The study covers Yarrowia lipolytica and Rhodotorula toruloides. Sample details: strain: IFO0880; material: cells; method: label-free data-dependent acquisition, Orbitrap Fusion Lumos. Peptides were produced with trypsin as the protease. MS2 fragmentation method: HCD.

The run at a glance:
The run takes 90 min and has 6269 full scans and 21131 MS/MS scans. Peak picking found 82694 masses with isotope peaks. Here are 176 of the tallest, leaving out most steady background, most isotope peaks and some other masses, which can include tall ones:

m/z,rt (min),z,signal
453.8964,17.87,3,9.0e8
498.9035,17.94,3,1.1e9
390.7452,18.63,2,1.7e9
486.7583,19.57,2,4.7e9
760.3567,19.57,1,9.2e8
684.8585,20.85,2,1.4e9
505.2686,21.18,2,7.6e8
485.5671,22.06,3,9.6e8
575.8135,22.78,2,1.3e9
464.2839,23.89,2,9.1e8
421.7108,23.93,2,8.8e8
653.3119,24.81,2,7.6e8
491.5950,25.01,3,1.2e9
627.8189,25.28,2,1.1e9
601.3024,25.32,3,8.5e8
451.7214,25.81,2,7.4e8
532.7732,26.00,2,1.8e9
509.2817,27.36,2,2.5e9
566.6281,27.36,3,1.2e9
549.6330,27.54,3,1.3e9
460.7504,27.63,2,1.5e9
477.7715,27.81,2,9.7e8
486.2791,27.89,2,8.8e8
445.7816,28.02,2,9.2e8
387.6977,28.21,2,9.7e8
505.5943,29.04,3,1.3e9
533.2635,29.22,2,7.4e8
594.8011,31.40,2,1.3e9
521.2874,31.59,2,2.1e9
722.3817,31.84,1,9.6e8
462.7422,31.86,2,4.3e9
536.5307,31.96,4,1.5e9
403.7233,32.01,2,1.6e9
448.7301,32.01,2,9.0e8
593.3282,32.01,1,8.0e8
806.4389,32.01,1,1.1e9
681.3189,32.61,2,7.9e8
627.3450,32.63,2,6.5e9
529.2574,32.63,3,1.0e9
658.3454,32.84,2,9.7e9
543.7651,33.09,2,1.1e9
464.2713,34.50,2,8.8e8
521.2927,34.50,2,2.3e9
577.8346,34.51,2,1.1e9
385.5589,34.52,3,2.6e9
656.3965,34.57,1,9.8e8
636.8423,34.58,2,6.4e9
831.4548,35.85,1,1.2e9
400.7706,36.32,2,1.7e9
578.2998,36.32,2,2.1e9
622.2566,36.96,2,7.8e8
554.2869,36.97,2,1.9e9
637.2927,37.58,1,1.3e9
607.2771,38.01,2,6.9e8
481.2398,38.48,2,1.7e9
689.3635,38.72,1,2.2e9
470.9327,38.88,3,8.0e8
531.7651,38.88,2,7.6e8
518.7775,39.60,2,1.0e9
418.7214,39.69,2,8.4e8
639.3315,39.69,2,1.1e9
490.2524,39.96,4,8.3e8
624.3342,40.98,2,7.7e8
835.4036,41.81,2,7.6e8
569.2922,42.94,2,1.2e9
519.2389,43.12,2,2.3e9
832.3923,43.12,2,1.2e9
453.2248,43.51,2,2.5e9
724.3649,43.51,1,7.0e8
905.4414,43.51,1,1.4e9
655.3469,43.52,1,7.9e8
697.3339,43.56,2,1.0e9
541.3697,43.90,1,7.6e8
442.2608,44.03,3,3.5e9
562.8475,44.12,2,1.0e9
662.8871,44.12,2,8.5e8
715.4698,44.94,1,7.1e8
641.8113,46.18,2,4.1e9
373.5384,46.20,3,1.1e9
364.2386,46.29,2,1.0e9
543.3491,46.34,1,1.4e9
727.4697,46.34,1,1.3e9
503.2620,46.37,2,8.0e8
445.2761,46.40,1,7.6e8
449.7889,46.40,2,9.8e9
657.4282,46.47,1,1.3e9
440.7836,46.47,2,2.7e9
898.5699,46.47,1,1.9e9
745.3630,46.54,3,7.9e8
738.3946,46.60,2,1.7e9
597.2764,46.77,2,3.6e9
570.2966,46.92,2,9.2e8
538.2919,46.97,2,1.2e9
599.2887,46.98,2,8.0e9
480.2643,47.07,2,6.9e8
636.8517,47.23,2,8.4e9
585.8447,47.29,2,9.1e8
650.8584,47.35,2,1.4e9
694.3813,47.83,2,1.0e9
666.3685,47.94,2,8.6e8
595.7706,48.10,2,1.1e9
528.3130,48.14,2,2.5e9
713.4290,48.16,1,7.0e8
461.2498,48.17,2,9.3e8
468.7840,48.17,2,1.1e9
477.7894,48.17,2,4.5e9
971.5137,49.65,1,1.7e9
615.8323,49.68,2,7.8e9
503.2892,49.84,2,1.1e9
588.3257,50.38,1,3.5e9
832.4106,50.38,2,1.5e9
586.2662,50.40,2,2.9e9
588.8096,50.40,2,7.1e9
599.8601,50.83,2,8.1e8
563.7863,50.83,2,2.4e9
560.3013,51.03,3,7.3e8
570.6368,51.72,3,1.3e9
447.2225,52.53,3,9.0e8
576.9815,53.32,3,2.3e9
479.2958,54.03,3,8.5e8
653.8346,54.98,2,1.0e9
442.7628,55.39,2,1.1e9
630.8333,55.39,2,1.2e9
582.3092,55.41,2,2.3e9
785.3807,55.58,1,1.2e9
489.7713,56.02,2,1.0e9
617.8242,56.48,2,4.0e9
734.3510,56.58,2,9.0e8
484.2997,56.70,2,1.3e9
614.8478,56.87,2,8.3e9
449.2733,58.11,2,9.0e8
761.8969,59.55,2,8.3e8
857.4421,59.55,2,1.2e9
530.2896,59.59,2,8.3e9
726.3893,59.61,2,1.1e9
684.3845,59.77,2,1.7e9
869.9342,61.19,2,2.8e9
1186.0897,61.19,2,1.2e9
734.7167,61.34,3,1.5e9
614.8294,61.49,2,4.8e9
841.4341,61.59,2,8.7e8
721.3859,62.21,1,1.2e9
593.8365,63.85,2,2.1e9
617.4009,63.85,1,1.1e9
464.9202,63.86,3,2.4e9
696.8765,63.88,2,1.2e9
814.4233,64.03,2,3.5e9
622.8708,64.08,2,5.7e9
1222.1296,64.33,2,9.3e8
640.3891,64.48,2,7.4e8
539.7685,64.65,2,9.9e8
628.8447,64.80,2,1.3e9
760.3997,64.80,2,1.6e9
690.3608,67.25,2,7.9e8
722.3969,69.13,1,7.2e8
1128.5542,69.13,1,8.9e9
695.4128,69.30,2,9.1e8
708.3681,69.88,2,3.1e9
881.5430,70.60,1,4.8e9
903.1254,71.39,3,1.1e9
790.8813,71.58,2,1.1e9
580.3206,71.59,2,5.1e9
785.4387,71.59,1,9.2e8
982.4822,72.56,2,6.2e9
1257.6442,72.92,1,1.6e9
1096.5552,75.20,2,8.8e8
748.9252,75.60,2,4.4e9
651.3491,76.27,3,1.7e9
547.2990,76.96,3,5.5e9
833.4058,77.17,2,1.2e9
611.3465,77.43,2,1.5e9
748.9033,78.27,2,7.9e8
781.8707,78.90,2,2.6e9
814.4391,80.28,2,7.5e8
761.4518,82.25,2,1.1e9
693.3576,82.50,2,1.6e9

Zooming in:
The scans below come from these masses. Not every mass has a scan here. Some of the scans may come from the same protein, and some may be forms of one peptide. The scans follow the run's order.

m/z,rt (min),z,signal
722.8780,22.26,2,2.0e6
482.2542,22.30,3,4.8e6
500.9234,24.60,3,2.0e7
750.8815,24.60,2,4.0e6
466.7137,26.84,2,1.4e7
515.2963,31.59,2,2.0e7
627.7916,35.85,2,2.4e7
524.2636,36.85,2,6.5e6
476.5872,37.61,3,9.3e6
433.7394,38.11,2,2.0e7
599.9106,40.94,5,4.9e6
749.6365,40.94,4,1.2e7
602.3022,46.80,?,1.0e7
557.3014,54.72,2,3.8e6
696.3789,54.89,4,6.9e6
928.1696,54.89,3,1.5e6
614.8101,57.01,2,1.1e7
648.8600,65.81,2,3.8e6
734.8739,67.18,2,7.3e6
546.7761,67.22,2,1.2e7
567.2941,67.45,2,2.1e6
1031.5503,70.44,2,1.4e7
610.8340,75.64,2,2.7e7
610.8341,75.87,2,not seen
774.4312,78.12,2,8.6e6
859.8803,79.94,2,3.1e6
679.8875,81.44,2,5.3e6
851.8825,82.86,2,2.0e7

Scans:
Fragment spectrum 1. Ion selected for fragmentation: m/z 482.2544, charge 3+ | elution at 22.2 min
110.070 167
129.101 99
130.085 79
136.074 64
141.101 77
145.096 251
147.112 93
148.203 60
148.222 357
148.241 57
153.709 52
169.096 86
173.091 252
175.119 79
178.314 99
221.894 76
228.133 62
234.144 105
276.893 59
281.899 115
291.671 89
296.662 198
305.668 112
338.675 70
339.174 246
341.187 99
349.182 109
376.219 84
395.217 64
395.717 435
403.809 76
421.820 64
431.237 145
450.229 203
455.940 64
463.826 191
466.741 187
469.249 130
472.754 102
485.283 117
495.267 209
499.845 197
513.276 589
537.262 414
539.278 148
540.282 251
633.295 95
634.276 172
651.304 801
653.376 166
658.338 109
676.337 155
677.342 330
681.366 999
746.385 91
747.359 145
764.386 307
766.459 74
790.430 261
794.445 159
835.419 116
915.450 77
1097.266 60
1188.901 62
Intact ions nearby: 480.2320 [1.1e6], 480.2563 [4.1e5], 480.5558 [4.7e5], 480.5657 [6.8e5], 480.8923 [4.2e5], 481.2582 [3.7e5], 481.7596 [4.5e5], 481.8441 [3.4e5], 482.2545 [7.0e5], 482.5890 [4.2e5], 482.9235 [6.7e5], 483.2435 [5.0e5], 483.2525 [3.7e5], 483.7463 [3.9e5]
Assigned peaks:
* 141.101 = internal-AP-28
* 169.096 = internal-AP
* 175.119 = y1
* 228.133 = internal-LN
* 296.662 = b6-18^2
* 305.668 = b6^2
* 341.187 = b7^2
* 349.182 = y3
* 450.229 = y4
* 466.741 = y9^2
* 485.283 = a5
* 495.267 = b5-18
* 513.276 = b5
* 537.262 = y5
* 633.295 = y6-18
* 634.276 = y6-17
* 651.304 = y6
* 681.366 = b7
* 747.359 = y7-17
* 764.386 = y7
* 766.459 = a8
* 794.445 = b8
* 835.419 = y8
* 915.450 = y9-17
Possible sequences:
- RAPSTPALNSTSSR (99%)

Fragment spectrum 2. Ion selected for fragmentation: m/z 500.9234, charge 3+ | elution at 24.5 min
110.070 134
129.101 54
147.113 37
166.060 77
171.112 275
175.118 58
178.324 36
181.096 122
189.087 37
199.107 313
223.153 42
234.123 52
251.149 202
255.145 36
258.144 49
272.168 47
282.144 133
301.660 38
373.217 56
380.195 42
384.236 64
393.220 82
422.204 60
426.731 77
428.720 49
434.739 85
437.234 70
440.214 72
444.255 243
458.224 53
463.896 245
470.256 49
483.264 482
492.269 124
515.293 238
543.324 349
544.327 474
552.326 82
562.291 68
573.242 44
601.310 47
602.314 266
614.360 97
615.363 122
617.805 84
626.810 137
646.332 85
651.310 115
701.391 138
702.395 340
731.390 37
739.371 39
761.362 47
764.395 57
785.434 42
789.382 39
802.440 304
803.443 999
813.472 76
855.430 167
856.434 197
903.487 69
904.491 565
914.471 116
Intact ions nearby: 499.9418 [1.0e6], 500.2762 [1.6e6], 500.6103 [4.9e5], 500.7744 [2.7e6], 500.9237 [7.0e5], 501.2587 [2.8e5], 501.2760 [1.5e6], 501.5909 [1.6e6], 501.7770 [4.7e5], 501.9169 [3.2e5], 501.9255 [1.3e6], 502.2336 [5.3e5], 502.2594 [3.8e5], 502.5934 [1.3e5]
Assigned peaks:
* 175.118 = y1
* 255.145 = y2-17
* 272.168 = y2
* 373.217 = y3
* 384.236 = b3
* 444.255 = y4
* 515.293 = y5
* 552.326 = b5
* 646.332 = y6
* 761.362 = y7
* 855.430 = b8
Possible sequences:
- VRQPASTDMAATPR (90%)

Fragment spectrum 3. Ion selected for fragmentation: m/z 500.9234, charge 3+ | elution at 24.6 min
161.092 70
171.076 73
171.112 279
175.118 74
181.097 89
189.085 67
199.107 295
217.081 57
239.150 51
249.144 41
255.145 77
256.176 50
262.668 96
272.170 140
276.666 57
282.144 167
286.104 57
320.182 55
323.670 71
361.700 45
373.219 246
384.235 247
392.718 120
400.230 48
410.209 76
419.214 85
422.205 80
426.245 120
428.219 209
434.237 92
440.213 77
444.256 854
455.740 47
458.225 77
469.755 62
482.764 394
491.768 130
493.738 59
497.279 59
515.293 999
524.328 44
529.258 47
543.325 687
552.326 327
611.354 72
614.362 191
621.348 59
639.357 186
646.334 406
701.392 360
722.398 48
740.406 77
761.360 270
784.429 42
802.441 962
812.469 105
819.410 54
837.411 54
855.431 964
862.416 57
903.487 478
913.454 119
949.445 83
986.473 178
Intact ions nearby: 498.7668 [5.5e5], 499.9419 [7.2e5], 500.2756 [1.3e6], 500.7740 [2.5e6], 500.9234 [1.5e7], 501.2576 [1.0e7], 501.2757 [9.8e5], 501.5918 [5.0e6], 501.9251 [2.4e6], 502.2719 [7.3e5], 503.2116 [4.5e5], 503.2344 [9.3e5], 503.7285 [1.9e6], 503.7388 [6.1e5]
The same precursor as scan 2 and at about the same time. Shared peaks include scan 2's b8, y1, y2, y3, y4, y5, y6 and y7.
Assigned peaks:
* 161.092 = internal-ST-28
* 171.076 = internal-ST-18
* 171.112 = internal-TP-28
* 175.118 = y1
* 181.097 = internal-TP-18
* 189.085 = internal-ST
* 199.107 = internal-TP
* 217.081 = internal-TD
* 239.150 = b2-17
* 249.144 = y5-18^2
* 255.145 = y2-17
* 256.176 = b2
* 272.170 = y2
* 276.666 = b5^2
* 320.182 = b6^2
* 323.670 = y6^2
* 361.700 = b7-18^2
* 373.219 = y3
* 384.235 = b3
* 419.214 = b8-18^2
* 426.245 = y4-18
* 428.219 = b8^2
* 444.256 = y4
* 493.738 = b9^2
* 497.279 = y5-18
* 515.293 = y5
* 524.328 = a5
* 529.258 = b10^2
* 552.326 = b5
* 621.348 = b6-18
* 639.357 = b6
* 646.334 = y6
* 722.398 = b7-18
* 740.406 = b7
* 761.360 = y7
* 855.431 = b8
* 862.416 = y8
* 949.445 = y9
* 986.473 = b9
Possible sequences:
- VRQPASTDMAATPR (99%)

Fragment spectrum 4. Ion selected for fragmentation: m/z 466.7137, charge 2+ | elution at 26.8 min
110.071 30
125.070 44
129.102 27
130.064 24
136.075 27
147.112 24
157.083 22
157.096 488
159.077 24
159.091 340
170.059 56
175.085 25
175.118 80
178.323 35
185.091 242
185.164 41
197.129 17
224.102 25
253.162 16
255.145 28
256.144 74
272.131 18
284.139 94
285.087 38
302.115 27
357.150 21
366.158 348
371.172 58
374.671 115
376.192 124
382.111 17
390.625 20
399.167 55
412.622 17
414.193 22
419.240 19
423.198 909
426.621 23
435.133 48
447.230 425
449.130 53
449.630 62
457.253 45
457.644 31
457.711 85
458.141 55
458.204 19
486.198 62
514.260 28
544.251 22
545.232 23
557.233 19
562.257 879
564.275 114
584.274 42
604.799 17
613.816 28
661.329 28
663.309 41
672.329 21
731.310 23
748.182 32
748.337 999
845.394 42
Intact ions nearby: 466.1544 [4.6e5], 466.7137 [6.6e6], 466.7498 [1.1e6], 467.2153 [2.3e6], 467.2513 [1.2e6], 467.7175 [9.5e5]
Assigned peaks:
* 157.096 = a2
* 159.077 = internal-AS
* 159.091 = Imm-W
* 175.118 = y1
* 185.091 = b2
* 256.144 = internal-PW-28
* 272.131 = y2-17
* 284.139 = internal-PW
* 302.115 = internal-WD
* 366.158 = y6-17^2
* 371.172 = b3
* 374.671 = y6^2
* 376.192 = y3
* 399.167 = internal-PWD
* 414.193 = y7-18^2
* 423.198 = y7^2
* 447.230 = y4
* 457.711 = parent-18^2
* 458.204 = parent-17^2
* 486.198 = b4
* 544.251 = y5-18
* 545.232 = y5-17
* 557.233 = b5
* 562.257 = y5
* 731.310 = y6-17
* 748.337 = y6
* 845.394 = y7
Possible sequences:
- SPWDASNR (99%)

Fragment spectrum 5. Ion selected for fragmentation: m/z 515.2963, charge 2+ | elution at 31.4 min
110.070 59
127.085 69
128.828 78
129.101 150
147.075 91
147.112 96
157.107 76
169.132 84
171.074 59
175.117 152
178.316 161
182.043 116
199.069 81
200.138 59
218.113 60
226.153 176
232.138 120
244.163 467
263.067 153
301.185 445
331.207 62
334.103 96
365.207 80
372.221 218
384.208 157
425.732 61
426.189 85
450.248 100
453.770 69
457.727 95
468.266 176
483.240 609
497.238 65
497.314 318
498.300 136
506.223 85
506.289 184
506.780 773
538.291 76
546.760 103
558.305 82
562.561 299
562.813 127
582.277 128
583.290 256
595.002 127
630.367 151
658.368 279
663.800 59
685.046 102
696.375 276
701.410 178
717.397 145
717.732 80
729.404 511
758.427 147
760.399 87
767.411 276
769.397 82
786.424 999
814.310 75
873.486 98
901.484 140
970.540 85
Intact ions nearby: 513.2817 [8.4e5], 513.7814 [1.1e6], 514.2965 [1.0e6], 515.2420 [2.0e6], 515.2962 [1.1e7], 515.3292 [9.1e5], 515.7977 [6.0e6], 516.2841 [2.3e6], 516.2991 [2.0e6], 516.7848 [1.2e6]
Assigned peaks:
* 129.101 = y1-18
* 147.112 = y1
* 226.153 = y2-18
* 244.163 = y2
* 301.185 = y3
* 365.207 = b7^2
* 372.221 = y4
* 384.208 = b3-17
* 506.289 = parent-18^2
* 506.780 = parent-17^2
* 630.367 = a6
* 658.368 = b6
* 701.410 = a7
* 729.404 = b7
* 758.427 = a8
* 760.399 = y8
* 769.397 = b8-17
* 786.424 = b8
* 873.486 = y9
Possible sequences:
- RLMGSLAGPK (99%)

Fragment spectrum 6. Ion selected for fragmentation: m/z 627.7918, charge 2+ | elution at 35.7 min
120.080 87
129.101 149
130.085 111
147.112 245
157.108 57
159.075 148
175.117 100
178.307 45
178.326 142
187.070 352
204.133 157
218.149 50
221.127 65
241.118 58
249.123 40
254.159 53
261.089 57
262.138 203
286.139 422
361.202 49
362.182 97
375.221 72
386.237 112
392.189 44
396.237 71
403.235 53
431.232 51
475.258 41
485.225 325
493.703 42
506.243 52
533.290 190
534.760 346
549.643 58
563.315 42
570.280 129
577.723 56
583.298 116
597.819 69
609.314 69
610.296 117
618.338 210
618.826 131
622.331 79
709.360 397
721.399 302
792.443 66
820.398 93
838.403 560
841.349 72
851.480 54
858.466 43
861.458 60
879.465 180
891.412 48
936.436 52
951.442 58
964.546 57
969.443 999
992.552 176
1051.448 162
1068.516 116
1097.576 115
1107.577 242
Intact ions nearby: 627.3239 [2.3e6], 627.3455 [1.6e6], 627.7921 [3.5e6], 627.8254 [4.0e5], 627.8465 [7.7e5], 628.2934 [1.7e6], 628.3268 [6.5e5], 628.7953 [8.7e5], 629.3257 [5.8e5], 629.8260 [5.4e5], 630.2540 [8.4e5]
Assigned peaks:
* 120.080 = Imm-F
* 129.101 = y1-18
* 130.085 = y1-17
* 147.112 = y1
* 159.075 = a2
* 187.070 = b2
* 204.133 = y2
* 261.089 = internal-ME
* 286.139 = b3
* 475.258 = y4
* 485.225 = y8^2
* 534.760 = y9^2
* 570.280 = y10^2
* 622.331 = y5
* 709.360 = y6
* 820.398 = y7-18
* 838.403 = y7
* 936.436 = b8
* 951.442 = y8-18
* 969.443 = y8
* 1051.448 = b9
* 1068.516 = y9
Possible sequences:
- DAVMESFRDGK (99%)

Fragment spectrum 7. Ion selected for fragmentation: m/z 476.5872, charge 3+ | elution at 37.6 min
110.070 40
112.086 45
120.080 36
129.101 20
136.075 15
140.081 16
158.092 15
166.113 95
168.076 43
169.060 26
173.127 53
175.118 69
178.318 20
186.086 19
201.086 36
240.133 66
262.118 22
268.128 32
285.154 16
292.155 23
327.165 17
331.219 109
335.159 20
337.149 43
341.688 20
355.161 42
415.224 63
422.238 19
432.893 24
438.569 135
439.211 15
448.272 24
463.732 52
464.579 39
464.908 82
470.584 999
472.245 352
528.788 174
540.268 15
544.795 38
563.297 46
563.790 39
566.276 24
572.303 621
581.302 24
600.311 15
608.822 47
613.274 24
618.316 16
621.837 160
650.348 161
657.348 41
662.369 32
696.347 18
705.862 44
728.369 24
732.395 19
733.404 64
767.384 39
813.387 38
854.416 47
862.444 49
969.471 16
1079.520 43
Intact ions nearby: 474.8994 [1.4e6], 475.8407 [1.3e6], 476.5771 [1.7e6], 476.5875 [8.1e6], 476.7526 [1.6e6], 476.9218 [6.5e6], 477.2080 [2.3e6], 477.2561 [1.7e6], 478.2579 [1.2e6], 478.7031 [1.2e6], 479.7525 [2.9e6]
Assigned peaks:
* 110.070 = Imm-H
* 112.086 = Imm-R-17
* 120.080 = Imm-F
* 158.092 = a2
* 166.113 = y2^2
* 168.076 = b2-18
* 169.060 = b2-17
* 175.118 = y1
* 186.086 = b2
* 262.118 = internal-NF
* 268.128 = b3-17
* 285.154 = b3
* 292.155 = y4^2
* 331.219 = y2
* 341.688 = y5^2
* 355.161 = b4-17
* 415.224 = y6^2
* 463.732 = y7-17^2
* 470.584 = parent-18^3
* 472.245 = y7^2
* 528.788 = y8^2
* 540.268 = b10-18^2
* 563.297 = y9-18^2
* 563.790 = y9-17^2
* 566.276 = y4-17
* 572.303 = y9^2
* 581.302 = b6-18
* 618.316 = b11-18^2
* 621.837 = y10^2
* 650.348 = y11^2
* 728.369 = b7-18
* 1079.520 = b10-18
Possible sequences:
- QGVSINFVHDRR (99%)

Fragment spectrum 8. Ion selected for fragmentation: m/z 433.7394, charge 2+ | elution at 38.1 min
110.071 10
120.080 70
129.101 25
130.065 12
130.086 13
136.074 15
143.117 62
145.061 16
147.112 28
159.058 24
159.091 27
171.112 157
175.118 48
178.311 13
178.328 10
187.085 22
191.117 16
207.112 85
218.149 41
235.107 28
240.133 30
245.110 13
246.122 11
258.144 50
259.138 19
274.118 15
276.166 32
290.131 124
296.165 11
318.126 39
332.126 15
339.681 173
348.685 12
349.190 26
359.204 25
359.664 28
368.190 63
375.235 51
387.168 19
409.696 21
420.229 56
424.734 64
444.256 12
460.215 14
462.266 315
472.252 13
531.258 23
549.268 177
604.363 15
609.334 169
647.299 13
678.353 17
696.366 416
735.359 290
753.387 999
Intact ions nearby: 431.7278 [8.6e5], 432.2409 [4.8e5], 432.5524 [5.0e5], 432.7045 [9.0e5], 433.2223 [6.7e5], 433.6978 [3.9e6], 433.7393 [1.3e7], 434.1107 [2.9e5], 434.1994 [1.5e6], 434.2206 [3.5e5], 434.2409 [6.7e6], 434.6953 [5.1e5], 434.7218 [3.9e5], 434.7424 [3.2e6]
Assigned peaks:
* 120.080 = Imm-F
* 143.117 = a2
* 145.061 = internal-GS
* 171.112 = b2
* 175.118 = y1
* 207.112 = internal-SF-28
* 235.107 = internal-SF
* 240.133 = b3-18
* 258.144 = b3
* 259.138 = y2-17
* 276.166 = y2
* 296.165 = y5-18^2
* 339.681 = y6-18^2
* 348.685 = y6^2
* 368.190 = y7-18^2
* 375.235 = y3
* 424.734 = parent-18^2
* 444.256 = y4-18
* 462.266 = y4
* 609.334 = y5
* 678.353 = y6-18
* 696.366 = y6
* 753.387 = y7
Possible sequences:
- IGSFSVTR (99%)

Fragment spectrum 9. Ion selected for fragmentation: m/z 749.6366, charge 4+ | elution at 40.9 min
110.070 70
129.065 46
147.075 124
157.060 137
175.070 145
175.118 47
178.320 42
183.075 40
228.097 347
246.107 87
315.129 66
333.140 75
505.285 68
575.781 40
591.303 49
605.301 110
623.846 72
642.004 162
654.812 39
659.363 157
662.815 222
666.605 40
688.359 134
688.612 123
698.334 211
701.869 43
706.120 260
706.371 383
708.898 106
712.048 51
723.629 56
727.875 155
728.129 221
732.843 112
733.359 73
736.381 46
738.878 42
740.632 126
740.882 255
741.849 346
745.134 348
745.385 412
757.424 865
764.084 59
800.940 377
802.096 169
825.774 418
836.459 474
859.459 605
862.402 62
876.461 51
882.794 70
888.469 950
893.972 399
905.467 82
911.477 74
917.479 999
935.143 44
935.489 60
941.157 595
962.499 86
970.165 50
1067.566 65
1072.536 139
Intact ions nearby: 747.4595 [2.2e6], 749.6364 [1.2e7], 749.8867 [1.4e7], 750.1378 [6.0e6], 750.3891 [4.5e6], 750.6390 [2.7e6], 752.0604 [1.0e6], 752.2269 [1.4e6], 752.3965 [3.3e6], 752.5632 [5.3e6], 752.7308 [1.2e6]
Assigned peaks:
* 110.070 = Imm-H
* 129.065 = internal-GA
* 147.075 = a2
* 157.060 = b2-18
* 175.070 = b2
* 175.118 = y1
* 228.097 = b3-18
* 246.107 = b3
* 315.129 = b4-18
* 333.140 = b4
* 505.285 = y15^3
* 605.301 = b12^2
* 623.846 = y12^2
* 642.004 = y19^3
* 659.363 = y13^2
* 662.815 = b13^2
* 688.359 = y27^4
* 688.612 = y27^4 iso1
* 698.334 = b14^2
* 706.120 = y28^4
* 706.371 = y28^4 iso1
* 708.898 = y14^2
* 712.048 = y21^3
* 727.875 = y29^4
* 728.129 = y29^4 iso1
* 732.843 = b15-18^2
* 741.849 = b15^2
* 745.134 = parent-18^4
* 745.385 = parent-17^4
* 757.424 = y15^2
* 764.084 = y22^3
* 800.940 = y16^2
* 802.096 = y23^3
* 825.774 = y24^3
* 836.459 = y17^2
* 859.459 = y25^3
* 862.402 = b9
* 888.469 = y26^3
* 893.972 = y18^2
* 917.479 = y27^3
* 962.499 = y19^2
* 970.165 = y29^3
* 1067.566 = y21^2
* 1072.536 = b11
Possible sequences:
- SSASSTANRPIHDASPVASSSGAAQTILRR (99%)

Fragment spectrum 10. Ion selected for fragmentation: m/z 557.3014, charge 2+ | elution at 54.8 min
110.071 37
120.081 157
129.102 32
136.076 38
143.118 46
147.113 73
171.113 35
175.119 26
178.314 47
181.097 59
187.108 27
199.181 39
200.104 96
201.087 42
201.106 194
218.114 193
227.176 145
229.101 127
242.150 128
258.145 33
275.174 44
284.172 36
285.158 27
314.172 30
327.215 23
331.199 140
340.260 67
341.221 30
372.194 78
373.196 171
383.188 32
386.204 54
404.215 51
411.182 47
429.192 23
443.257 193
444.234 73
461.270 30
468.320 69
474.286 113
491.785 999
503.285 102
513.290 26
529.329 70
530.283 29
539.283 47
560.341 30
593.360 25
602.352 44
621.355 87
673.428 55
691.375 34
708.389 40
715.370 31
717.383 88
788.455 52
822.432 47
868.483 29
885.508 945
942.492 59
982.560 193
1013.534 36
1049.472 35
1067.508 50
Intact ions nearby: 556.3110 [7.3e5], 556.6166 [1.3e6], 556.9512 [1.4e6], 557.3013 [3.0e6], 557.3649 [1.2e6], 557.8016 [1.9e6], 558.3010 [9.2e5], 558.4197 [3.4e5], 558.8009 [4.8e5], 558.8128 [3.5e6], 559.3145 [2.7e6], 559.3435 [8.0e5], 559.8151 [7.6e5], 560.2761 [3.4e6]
Assigned peaks:
* 129.102 = y1-18
* 147.113 = y1
* 201.106 = a2
* 229.101 = b2
* 443.257 = y8^2
* 461.270 = y4
* 491.785 = y9^2
* 539.283 = internal-PDIVN
* 560.341 = y5
* 673.428 = y6
* 788.455 = y7
* 868.483 = y8-17
* 885.508 = y8
* 982.560 = y9
Possible sequences:
- MPPDIVNSIK (99%)
Further peaks fit a co-eluting peptide: RLGFFSNEDVVEQK [z=3] - y2 275.174, b3 327.215, y3 404.215, b4 474.286, y4 503.285, y5 602.352, b5 621.355, b6 708.389, y6 717.383, b7 822.432

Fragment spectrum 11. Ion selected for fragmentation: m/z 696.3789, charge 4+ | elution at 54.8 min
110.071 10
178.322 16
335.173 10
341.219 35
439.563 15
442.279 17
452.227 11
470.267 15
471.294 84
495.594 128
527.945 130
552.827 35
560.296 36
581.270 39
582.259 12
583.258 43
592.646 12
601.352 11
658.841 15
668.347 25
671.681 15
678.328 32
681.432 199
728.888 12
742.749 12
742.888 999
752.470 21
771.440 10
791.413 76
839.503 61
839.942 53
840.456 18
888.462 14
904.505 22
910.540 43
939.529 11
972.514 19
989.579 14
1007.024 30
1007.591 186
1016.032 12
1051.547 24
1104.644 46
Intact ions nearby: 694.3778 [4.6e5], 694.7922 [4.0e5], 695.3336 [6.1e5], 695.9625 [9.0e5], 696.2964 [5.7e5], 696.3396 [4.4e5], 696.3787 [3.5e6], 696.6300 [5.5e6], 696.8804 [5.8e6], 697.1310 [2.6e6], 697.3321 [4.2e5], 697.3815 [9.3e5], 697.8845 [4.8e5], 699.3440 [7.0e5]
Assigned peaks:
* 110.071 = Imm-H
* 341.219 = y7^2
* 439.563 = b12^3
* 452.227 = b4
* 471.294 = y5
* 495.594 = b14^3
* 527.945 = b15^3
* 552.827 = y12^2
* 560.296 = b16^3
* 581.270 = b5
* 592.646 = b17^3
* 601.352 = y13^2
* 658.841 = b12^2
* 678.328 = b6
* 681.432 = y7
* 742.888 = b14^2
* 752.470 = y8
* 791.413 = b15^2
* 839.503 = y9
* 839.942 = b16^2
* 888.462 = b17^2
* 910.540 = y10
* 972.514 = b19^2
* 989.579 = y11-18
* 1007.024 = b20-18^2
* 1007.591 = y11
* 1016.032 = b20^2
* 1051.547 = b21^2
* 1104.644 = y12
Possible sequences:
- SNLHEPSPANLRPAPPPPASAPLPVGAK (90%)

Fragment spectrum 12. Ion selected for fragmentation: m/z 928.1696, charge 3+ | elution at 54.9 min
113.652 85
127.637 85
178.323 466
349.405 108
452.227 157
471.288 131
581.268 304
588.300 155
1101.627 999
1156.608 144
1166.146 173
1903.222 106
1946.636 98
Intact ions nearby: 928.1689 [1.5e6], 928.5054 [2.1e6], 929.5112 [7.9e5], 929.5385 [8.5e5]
Same neutral mass as scan 11, at another charge and at about the same time. Shared peaks include that scan's b4, b5 and y5.
Assigned peaks:
* 452.227 = b4
* 471.288 = y5
* 581.268 = b5
* 1101.627 = y23^2
* 1156.608 = b23^2
* 1166.146 = y24^2
Possible sequences:
- SNLHEPSPANLRPAPPPPASAPLPVGAK (60%)

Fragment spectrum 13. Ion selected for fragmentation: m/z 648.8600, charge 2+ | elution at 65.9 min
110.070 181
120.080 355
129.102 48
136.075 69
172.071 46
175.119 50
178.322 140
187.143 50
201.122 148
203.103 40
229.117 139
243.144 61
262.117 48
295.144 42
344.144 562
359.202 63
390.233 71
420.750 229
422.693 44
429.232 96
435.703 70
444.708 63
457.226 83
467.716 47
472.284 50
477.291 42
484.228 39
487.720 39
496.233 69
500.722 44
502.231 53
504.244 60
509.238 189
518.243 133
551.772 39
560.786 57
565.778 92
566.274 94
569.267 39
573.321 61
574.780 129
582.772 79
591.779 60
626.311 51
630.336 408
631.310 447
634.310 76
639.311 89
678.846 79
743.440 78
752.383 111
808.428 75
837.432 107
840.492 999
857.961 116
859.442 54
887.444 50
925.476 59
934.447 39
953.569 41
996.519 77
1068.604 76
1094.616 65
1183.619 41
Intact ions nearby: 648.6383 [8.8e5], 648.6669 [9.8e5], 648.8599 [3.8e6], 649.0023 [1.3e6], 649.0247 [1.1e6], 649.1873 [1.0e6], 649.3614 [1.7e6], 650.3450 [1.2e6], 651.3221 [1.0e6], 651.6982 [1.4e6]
Assigned peaks:
* 201.122 = a2
* 203.103 = y2
* 229.117 = b2
* 344.144 = b3
* 359.202 = y3
* 420.750 = y8^2
* 429.232 = a4
* 457.226 = b4
* 472.284 = y4
* 477.291 = y9^2
* 743.440 = y7
* 840.492 = y8
* 953.569 = y9
* 1068.604 = y10
* 1094.616 = b10
* 1183.619 = y11
Possible sequences:
- LDDLPLGTIRPS (99%)

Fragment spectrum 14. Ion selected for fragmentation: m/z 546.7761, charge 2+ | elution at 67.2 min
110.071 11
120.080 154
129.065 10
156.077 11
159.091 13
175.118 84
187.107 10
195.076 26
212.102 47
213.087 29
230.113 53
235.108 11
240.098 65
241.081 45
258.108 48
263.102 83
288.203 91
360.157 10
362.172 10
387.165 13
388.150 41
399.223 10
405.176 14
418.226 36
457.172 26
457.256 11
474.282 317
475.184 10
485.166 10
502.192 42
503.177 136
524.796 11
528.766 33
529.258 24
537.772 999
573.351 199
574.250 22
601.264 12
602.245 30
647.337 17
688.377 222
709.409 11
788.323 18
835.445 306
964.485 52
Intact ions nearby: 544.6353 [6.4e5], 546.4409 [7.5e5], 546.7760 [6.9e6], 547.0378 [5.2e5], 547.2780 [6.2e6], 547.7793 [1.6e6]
Assigned peaks:
* 120.080 = Imm-F
* 159.091 = Imm-W
* 175.118 = y1
* 230.113 = a2
* 235.108 = internal-FD-28
* 240.098 = b2-18
* 241.081 = b2-17
* 258.108 = b2
* 263.102 = internal-FD
* 288.203 = y2
* 362.172 = internal-FDV
* 387.165 = b3-18
* 388.150 = b3-17
* 405.176 = b3
* 418.226 = y6^2
* 457.256 = y3-17
* 474.282 = y3
* 502.192 = b4-18
* 503.177 = b4-17
* 537.772 = parent-18^2
* 573.351 = y4
* 601.264 = b5-18
* 602.245 = b5-17
* 688.377 = y5
* 788.323 = b6-17
* 835.445 = y6
* 964.485 = y7
Possible sequences:
- QEFDVWLR (99%)

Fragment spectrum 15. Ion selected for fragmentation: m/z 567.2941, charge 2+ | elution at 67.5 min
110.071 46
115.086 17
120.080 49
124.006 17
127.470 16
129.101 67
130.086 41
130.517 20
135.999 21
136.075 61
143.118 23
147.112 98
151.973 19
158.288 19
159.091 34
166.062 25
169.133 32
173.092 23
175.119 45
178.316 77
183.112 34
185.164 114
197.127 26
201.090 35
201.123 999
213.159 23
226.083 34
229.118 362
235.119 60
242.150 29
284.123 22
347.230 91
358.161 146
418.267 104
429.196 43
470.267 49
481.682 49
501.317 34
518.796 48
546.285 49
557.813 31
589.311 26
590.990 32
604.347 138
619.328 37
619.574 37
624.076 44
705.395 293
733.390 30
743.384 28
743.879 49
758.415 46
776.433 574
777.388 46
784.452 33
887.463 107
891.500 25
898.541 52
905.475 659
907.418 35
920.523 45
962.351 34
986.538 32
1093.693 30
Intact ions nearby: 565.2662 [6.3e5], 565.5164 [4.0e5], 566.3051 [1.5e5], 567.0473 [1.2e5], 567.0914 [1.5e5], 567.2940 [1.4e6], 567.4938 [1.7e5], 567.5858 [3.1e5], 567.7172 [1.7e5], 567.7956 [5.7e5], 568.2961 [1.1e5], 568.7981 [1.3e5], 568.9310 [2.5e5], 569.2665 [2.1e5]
Assigned peaks:
* 129.101 = y1-18
* 130.086 = y1-17
* 147.112 = y1
* 159.091 = Imm-W
* 173.092 = internal-AT
* 201.123 = a2
* 229.118 = b2
* 347.230 = y3
* 358.161 = b3
* 418.267 = y4
* 429.196 = b4
* 604.347 = y5
* 705.395 = y6
* 758.415 = y7-18
* 776.433 = y7
* 887.463 = y8-18
* 905.475 = y8
Possible sequences:
- DLEATWASLK (99%)

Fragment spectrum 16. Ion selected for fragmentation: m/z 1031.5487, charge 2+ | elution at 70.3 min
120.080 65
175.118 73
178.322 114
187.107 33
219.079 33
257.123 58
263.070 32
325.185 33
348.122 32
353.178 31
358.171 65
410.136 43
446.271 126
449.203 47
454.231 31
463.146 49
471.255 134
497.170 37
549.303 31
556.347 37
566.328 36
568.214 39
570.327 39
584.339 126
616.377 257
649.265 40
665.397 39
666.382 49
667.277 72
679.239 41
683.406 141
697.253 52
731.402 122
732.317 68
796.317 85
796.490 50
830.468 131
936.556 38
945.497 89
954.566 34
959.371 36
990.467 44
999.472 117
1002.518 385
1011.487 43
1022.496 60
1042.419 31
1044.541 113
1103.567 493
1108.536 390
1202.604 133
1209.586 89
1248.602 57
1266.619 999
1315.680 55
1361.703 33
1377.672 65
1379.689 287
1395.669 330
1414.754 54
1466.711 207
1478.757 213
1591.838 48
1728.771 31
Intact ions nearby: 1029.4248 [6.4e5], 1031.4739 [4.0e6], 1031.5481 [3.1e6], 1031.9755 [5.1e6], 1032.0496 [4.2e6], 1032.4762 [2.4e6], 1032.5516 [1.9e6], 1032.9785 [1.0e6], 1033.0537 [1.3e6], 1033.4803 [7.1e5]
Assigned peaks:
* 257.123 = internal-QQ
* 263.070 = internal-DM(ox)
* 325.185 = b3-18
* 358.171 = internal-TQQ
* 454.231 = b4-17
* 471.255 = b4
* 556.347 = a5
* 566.328 = b5-18
* 584.339 = b5
* 665.397 = b6-18
* 666.382 = b6-17
* 683.406 = b6
* 796.490 = b7
* 936.556 = b9-18
* 954.566 = b9
* 1011.487 = y9
* 1044.541 = y10-64
* 1108.536 = y10
* 1202.604 = y12-64
* 1209.586 = y11
* 1248.602 = y12-18
* 1266.619 = y12
* 1379.689 = y13
* 1414.754 = y14-64
* 1478.757 = y14
* 1591.838 = y15
Possible sequences:
- LTQQIVIGTPGTMIDM(ox)VTK (55%)
- LTQQIVIGTPGTM(ox)IDMVTK (35%)
Too few site-determining ions to place the modification firmly.
Further peaks fit a co-eluting peptide: VSFDM(ox)AEYTGDVDGLGTLR [z=2] - y1 175.118, b2 187.107, y4 446.271, b4 449.203, y6 616.377, b6 667.277, y7 731.402, b7 796.317, y8 830.468, y9 945.497, y10 1002.518, y11 1103.567, y13 1395.669, y14 1466.711, y16 1728.771

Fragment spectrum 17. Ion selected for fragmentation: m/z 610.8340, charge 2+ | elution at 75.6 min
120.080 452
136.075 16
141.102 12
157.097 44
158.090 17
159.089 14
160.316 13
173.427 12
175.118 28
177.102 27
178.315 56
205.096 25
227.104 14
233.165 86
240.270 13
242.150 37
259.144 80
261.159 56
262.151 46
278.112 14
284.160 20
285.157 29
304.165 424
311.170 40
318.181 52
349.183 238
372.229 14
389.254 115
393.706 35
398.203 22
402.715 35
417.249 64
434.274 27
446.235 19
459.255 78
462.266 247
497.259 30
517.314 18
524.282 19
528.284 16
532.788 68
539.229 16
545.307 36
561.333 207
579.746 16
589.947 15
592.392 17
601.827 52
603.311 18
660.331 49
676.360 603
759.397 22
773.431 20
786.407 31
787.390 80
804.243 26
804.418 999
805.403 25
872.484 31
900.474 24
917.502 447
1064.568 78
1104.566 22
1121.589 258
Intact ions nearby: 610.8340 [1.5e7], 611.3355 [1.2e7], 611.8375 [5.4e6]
Assigned peaks:
* 120.080 = Imm-F
* 157.097 = b2
* 158.090 = y1-17
* 175.118 = y1
* 177.102 = internal-GF-28
* 205.096 = internal-GF
* 233.165 = internal-FL-28
* 242.150 = internal-LQ
* 261.159 = internal-FL
* 262.151 = y2
* 304.165 = b3
* 318.181 = internal-GFL
* 349.183 = y3
* 389.254 = a4
* 393.706 = y7-18^2
* 402.715 = y7^2
* 417.249 = b4
* 446.235 = internal-GFLQ
* 459.255 = y8^2
* 462.266 = y4
* 517.314 = a5
* 524.282 = y9-17^2
* 528.284 = b5-17
* 532.788 = y9^2
* 545.307 = b5
* 561.333 = y5
* 601.827 = parent-18^2
* 660.331 = b6
* 676.360 = y6
* 759.397 = b7
* 786.407 = y7-18
* 787.390 = y7-17
* 804.418 = y7
* 872.484 = b8
* 900.474 = y8-17
* 917.502 = y8
* 1064.568 = y9
* 1104.566 = y10-17
* 1121.589 = y10
Possible sequences:
- VGFLQDVLSSR (99%)

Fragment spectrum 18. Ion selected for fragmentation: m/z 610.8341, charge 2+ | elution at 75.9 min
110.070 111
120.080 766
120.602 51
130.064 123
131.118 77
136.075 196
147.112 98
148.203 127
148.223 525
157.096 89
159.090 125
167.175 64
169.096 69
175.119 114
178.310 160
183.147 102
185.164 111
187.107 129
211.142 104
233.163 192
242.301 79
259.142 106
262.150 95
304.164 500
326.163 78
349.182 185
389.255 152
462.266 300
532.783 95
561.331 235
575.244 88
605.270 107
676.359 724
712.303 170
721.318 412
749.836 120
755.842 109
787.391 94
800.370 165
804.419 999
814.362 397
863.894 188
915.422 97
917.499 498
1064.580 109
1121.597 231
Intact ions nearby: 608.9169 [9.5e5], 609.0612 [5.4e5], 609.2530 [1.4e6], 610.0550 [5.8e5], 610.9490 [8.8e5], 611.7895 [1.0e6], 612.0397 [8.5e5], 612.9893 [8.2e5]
Same precursor as scan 17 and at about the same time. Recurring here: scan 17's y4, y5, y6, y7, y8, y9, y9^2 and y10.
Assigned peaks:
* 120.080 = Imm-F
* 157.096 = b2
* 175.119 = y1
* 262.150 = y2
* 304.164 = b3
* 349.182 = y3
* 462.266 = y4
* 532.783 = y9^2
* 561.331 = y5
* 676.359 = y6
* 787.391 = y7-17
* 804.419 = y7
* 917.499 = y8
* 1064.580 = y9
* 1121.597 = y10
Possible sequences:
- VGFLQDVLSSR (99%)

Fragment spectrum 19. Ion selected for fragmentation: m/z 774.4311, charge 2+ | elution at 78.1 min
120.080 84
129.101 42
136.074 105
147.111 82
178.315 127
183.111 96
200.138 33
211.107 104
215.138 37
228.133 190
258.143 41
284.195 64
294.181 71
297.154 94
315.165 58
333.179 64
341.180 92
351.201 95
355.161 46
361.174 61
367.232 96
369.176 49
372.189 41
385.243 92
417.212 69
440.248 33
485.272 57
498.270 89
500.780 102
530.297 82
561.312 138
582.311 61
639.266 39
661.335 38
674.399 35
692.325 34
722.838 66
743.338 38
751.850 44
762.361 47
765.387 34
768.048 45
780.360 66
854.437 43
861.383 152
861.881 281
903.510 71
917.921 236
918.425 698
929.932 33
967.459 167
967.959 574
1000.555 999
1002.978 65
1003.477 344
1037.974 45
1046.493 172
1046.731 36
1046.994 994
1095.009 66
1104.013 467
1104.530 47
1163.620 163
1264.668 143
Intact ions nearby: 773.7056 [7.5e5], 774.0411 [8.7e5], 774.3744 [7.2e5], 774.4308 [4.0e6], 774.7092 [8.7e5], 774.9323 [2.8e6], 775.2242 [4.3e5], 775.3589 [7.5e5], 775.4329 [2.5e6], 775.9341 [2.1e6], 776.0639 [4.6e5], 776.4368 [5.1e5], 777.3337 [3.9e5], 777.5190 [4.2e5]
Assigned peaks:
* 120.080 = Imm-F
* 136.074 = Imm-Y
* 284.195 = b3
* 367.232 = b4-18
* 385.243 = b4
* 440.248 = internal-PTQI
* 500.780 = y9^2
* 530.297 = b5-18
* 561.312 = y5
* 582.311 = y10^2
* 674.399 = y6
* 903.510 = y8
* 1000.555 = y9
* 1163.620 = y10
* 1264.668 = y11
Possible sequences:
- GLITYPTQIPAFAR (90%)

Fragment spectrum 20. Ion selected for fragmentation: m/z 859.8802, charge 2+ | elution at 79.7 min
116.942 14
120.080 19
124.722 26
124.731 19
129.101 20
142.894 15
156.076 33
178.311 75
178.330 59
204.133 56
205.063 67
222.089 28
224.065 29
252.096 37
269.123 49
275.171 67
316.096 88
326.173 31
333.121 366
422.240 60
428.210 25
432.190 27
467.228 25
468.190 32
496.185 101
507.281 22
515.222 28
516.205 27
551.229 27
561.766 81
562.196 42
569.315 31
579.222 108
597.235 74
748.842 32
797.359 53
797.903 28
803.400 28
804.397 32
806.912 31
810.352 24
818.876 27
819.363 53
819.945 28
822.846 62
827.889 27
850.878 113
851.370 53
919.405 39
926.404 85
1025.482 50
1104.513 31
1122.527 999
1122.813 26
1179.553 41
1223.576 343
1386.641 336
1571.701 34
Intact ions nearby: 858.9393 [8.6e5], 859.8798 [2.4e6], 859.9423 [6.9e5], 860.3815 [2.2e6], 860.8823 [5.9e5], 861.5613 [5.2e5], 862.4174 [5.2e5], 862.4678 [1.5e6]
Assigned peaks:
* 120.080 = Imm-F
* 129.101 = y1-18
* 204.133 = y2
* 205.063 = b2
* 269.123 = b3-64
* 275.171 = y3
* 316.096 = b3-17
* 326.173 = internal-PVE
* 333.121 = b3
* 422.240 = y4
* 432.190 = b4-64
* 468.190 = a4
* 496.185 = b4
* 561.766 = y9^2
* 569.315 = y5
* 579.222 = b5-18
* 597.235 = b5
* 748.842 = y12-18^2
* 797.359 = y6
* 850.878 = parent-18^2
* 851.370 = parent-17^2
* 926.404 = y7
* 1025.482 = y8
* 1104.513 = y9-18
* 1122.527 = y9
* 1223.576 = y10
* 1386.641 = y11
* 1571.701 = y13
Possible sequences:
- M(ox)GQYTPVEC(nem)FFAGK (99%)

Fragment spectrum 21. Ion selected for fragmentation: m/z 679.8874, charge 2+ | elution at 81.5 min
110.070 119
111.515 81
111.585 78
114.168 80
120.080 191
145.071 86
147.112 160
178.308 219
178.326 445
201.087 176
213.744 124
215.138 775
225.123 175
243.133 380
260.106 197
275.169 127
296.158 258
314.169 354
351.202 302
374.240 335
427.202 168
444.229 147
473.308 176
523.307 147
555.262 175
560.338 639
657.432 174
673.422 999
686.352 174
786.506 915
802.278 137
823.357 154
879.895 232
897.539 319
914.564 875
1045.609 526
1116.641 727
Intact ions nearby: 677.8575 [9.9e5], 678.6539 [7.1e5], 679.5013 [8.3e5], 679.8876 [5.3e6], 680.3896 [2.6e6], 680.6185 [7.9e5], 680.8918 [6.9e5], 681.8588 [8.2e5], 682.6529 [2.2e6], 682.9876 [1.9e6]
Assigned peaks:
* 147.112 = y1
* 215.138 = a2
* 225.123 = b2-18
* 243.133 = b2
* 260.106 = internal-MQ
* 275.169 = y2
* 296.158 = b3-18
* 314.169 = b3
* 374.240 = y3
* 427.202 = b4-18
* 444.229 = internal-LAMQ
* 473.308 = y4
* 523.307 = y9^2
* 555.262 = b5-18
* 560.338 = y5
* 673.422 = y6
* 686.352 = b6
* 786.506 = y7
* 897.539 = y8-17
* 914.564 = y8
* 1045.609 = y9
* 1116.641 = y10
Possible sequences:
- ELAMQILSVVQK (99%)

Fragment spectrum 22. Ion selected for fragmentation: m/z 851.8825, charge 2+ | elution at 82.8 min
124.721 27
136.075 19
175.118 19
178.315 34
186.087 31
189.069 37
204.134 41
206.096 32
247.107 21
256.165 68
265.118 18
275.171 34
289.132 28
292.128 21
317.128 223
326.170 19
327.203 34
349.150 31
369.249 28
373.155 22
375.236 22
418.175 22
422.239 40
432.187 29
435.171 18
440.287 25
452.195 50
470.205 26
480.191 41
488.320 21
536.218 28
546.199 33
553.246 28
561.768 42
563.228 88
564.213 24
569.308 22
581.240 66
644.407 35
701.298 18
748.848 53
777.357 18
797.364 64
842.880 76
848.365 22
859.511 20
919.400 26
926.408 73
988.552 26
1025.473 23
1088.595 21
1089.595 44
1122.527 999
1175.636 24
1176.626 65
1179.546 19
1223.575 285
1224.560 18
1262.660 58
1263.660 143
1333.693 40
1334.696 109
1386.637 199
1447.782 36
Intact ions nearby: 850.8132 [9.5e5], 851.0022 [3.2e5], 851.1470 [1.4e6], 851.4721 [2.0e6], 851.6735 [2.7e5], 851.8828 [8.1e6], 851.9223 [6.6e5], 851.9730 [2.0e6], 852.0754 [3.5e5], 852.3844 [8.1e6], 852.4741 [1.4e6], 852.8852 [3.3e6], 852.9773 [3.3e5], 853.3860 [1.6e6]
Relative to scan 20, this peptide measures about 16.00 Da lighter. Shared peaks include that scan's y5, y6, y7, y8, y9, y9^2, y10 and y11. Shifted by that mass: that scan's b2 to 189.069, b3 to 317.128, b4 to 480.191, b5 to 581.240.
Assigned peaks:
* 136.075 = Imm-Y
* 186.087 = internal-GQ
* 189.069 = b2
* 204.134 = y2
* 247.107 = internal-YT-18
* 265.118 = internal-YT
* 275.171 = y3
* 289.132 = a3
* 292.128 = internal-QY
* 317.128 = b3
* 326.170 = internal-PVE
* 349.150 = internal-GQY
* 422.239 = y4
* 452.195 = a4
* 480.191 = b4
* 553.246 = a5
* 561.768 = y9^2
* 563.228 = b5-18
* 564.213 = b5-17
* 569.308 = y5
* 581.240 = b5
* 701.298 = internal-PVEC(nem)F
* 748.848 = y12-18^2
* 777.357 = b7
* 797.364 = y6
* 842.880 = parent-18^2
* 848.365 = internal-PVEC(nem)FF
* 926.408 = y7
* 1025.473 = y8
* 1122.527 = y9
* 1223.575 = y10
* 1386.637 = y11
Possible sequences:
- MGQYTPVEC(nem)FFAGK (99%)

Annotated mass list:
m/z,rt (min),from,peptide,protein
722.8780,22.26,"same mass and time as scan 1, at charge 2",RAPSTPALNSTSSR,BY PROTMAP: gi|342320351|gb|EGU12292.1| putative Tubulin binding protein [Rhodotorula glutinis ATCC 204091] (A0A0K3CRB4)
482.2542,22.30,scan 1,RAPSTPALNSTSSR,BY PROTMAP: gi|342320351|gb|EGU12292.1| putative Tubulin binding protein [Rhodotorula glutinis ATCC 204091] (A0A0K3CRB4)
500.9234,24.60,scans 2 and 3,VRQPASTDMAATPR,BY PROTMAP: gi|342320351|gb|EGU12292.1| putative Tubulin binding protein [Rhodotorula glutinis ATCC 204091] (A0A0K3CRB4)
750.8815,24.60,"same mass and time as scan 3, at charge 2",VRQPASTDMAATPR,BY PROTMAP: gi|342320351|gb|EGU12292.1| putative Tubulin binding protein [Rhodotorula glutinis ATCC 204091] (A0A0K3CRB4)
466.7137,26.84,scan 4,SPWDASNR,Peroxisomal targeting signal receptor (A0A0K3CRU3)
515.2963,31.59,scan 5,RLMGSLAGPK,Endoplasmic oxidoreductin 1 (A0A0K3CCY4)
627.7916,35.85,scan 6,DAVMESFRDGK,RNA helicase (A0A061AER2)
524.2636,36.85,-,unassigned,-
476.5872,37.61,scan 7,QGVSINFVHDRR,RNA helicase (A0A061AER2)
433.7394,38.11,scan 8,IGSFSVTR,FGENESH: predicted gene_9.364 protein (A0A0K3CKD7)
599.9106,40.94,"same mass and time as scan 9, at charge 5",SSASSTANRPIHDASPVASSSGAAQTILRR,non-specific serine/threonine protein kinase (A0A0K3CTD7)
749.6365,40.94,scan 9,SSASSTANRPIHDASPVASSSGAAQTILRR,non-specific serine/threonine protein kinase (A0A0K3CTD7)
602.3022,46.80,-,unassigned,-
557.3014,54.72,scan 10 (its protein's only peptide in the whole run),MPPDIVNSIK,RHTO0S06e08614g1_1 (A0A061AWJ4) (rests on one peptide)
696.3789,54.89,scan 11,SNLHEPSPANLRPAPPPPASAPLPVGAK,non-specific serine/threonine protein kinase (A0A0K3CTD7)
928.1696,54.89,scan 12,SNLHEPSPANLRPAPPPPASAPLPVGAK (uncertain),"non-specific serine/threonine protein kinase (A0A0K3CTD7), if the peptide is right"
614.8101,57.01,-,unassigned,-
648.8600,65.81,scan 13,LDDLPLGTIRPS,Phospholipid/glycerol acyltransferase domain-containing protein (A0A0K3C3P0)
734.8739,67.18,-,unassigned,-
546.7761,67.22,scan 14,QEFDVWLR,Phospholipid/glycerol acyltransferase domain-containing protein (A0A0K3C3P0)
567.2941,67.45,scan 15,DLEATWASLK,Peroxisomal targeting signal receptor (A0A0K3CRU3)
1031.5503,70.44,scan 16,LTQQIVIGTPGTMIDM(ox)VTK (site uncertain),RNA helicase (A0A061AER2)
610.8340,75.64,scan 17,VGFLQDVLSSR,Endoplasmic oxidoreductin 1 (A0A0K3CCY4)
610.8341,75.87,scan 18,VGFLQDVLSSR,Endoplasmic oxidoreductin 1 (A0A0K3CCY4)
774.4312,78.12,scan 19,GLITYPTQIPAFAR,FGENESH: predicted gene_9.364 protein (A0A0K3CKD7)
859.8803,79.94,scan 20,M(ox)GQYTPVEC(nem)FFAGK,RNA helicase (A0A061AER2)
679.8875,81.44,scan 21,ELAMQILSVVQK,RNA helicase (A0A061AER2)
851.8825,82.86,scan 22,MGQYTPVEC(nem)FFAGK,RNA helicase (A0A061AER2)

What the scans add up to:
- Scans 1, 2 and 3: 2 peptides of BY PROTMAP: gi|342320351|gb|EGU12292.1| putative Tubulin binding protein [Rhodotorula glutinis ATCC 204091] (FGENESH: predicted gene_18.55, A0A0K3CRB4). These scans cover residues 1663-1676 and 1875-1888 of its 2701 residues.
- Scans 4 and 15: 2 peptides of Peroxisomal targeting signal receptor (FGENESH: predicted gene_11.243, A0A0K3CRU3). These scans cover residues 291-300 and 494-501 of its 694 residues.
- Scans 5, 17 and 18: 2 peptides of Endoplasmic oxidoreductin 1 (FGENESH: predicted gene_2.61, A0A0K3CCY4). These scans cover residues 45-55 and 265-274 of its 566 residues.
- Scans 6, 7, 16, 20, 21 and 22: 5 peptides of RNA helicase (RHTO0S_01e13058g, A0A061AER2). These scans cover residues 163-188, 198-216, 365-375 and 428-439 of its 476 residues.
- Scans 8 and 19: 2 peptides of FGENESH: predicted gene_9.364 protein (FGENESH: predicted gene_9.364, A0A0K3CKD7). These scans cover residues 89-96 and 395-408 of its 1174 residues.
- Scans 9 and 11: 2 peptides of non-specific serine/threonine protein kinase (FGENESH: predicted gene_13.177, A0A0K3CTD7). These scans cover residues 55-84 and 395-422 of its 770 residues. Scan 12 may belong here too.
- Scans 13 and 14: 2 peptides of Phospholipid/glycerol acyltransferase domain-containing protein (FGENESH: predicted gene_1.50, A0A0K3C3P0). These scans cover residues 300-311 and 327-334 of its 398 residues.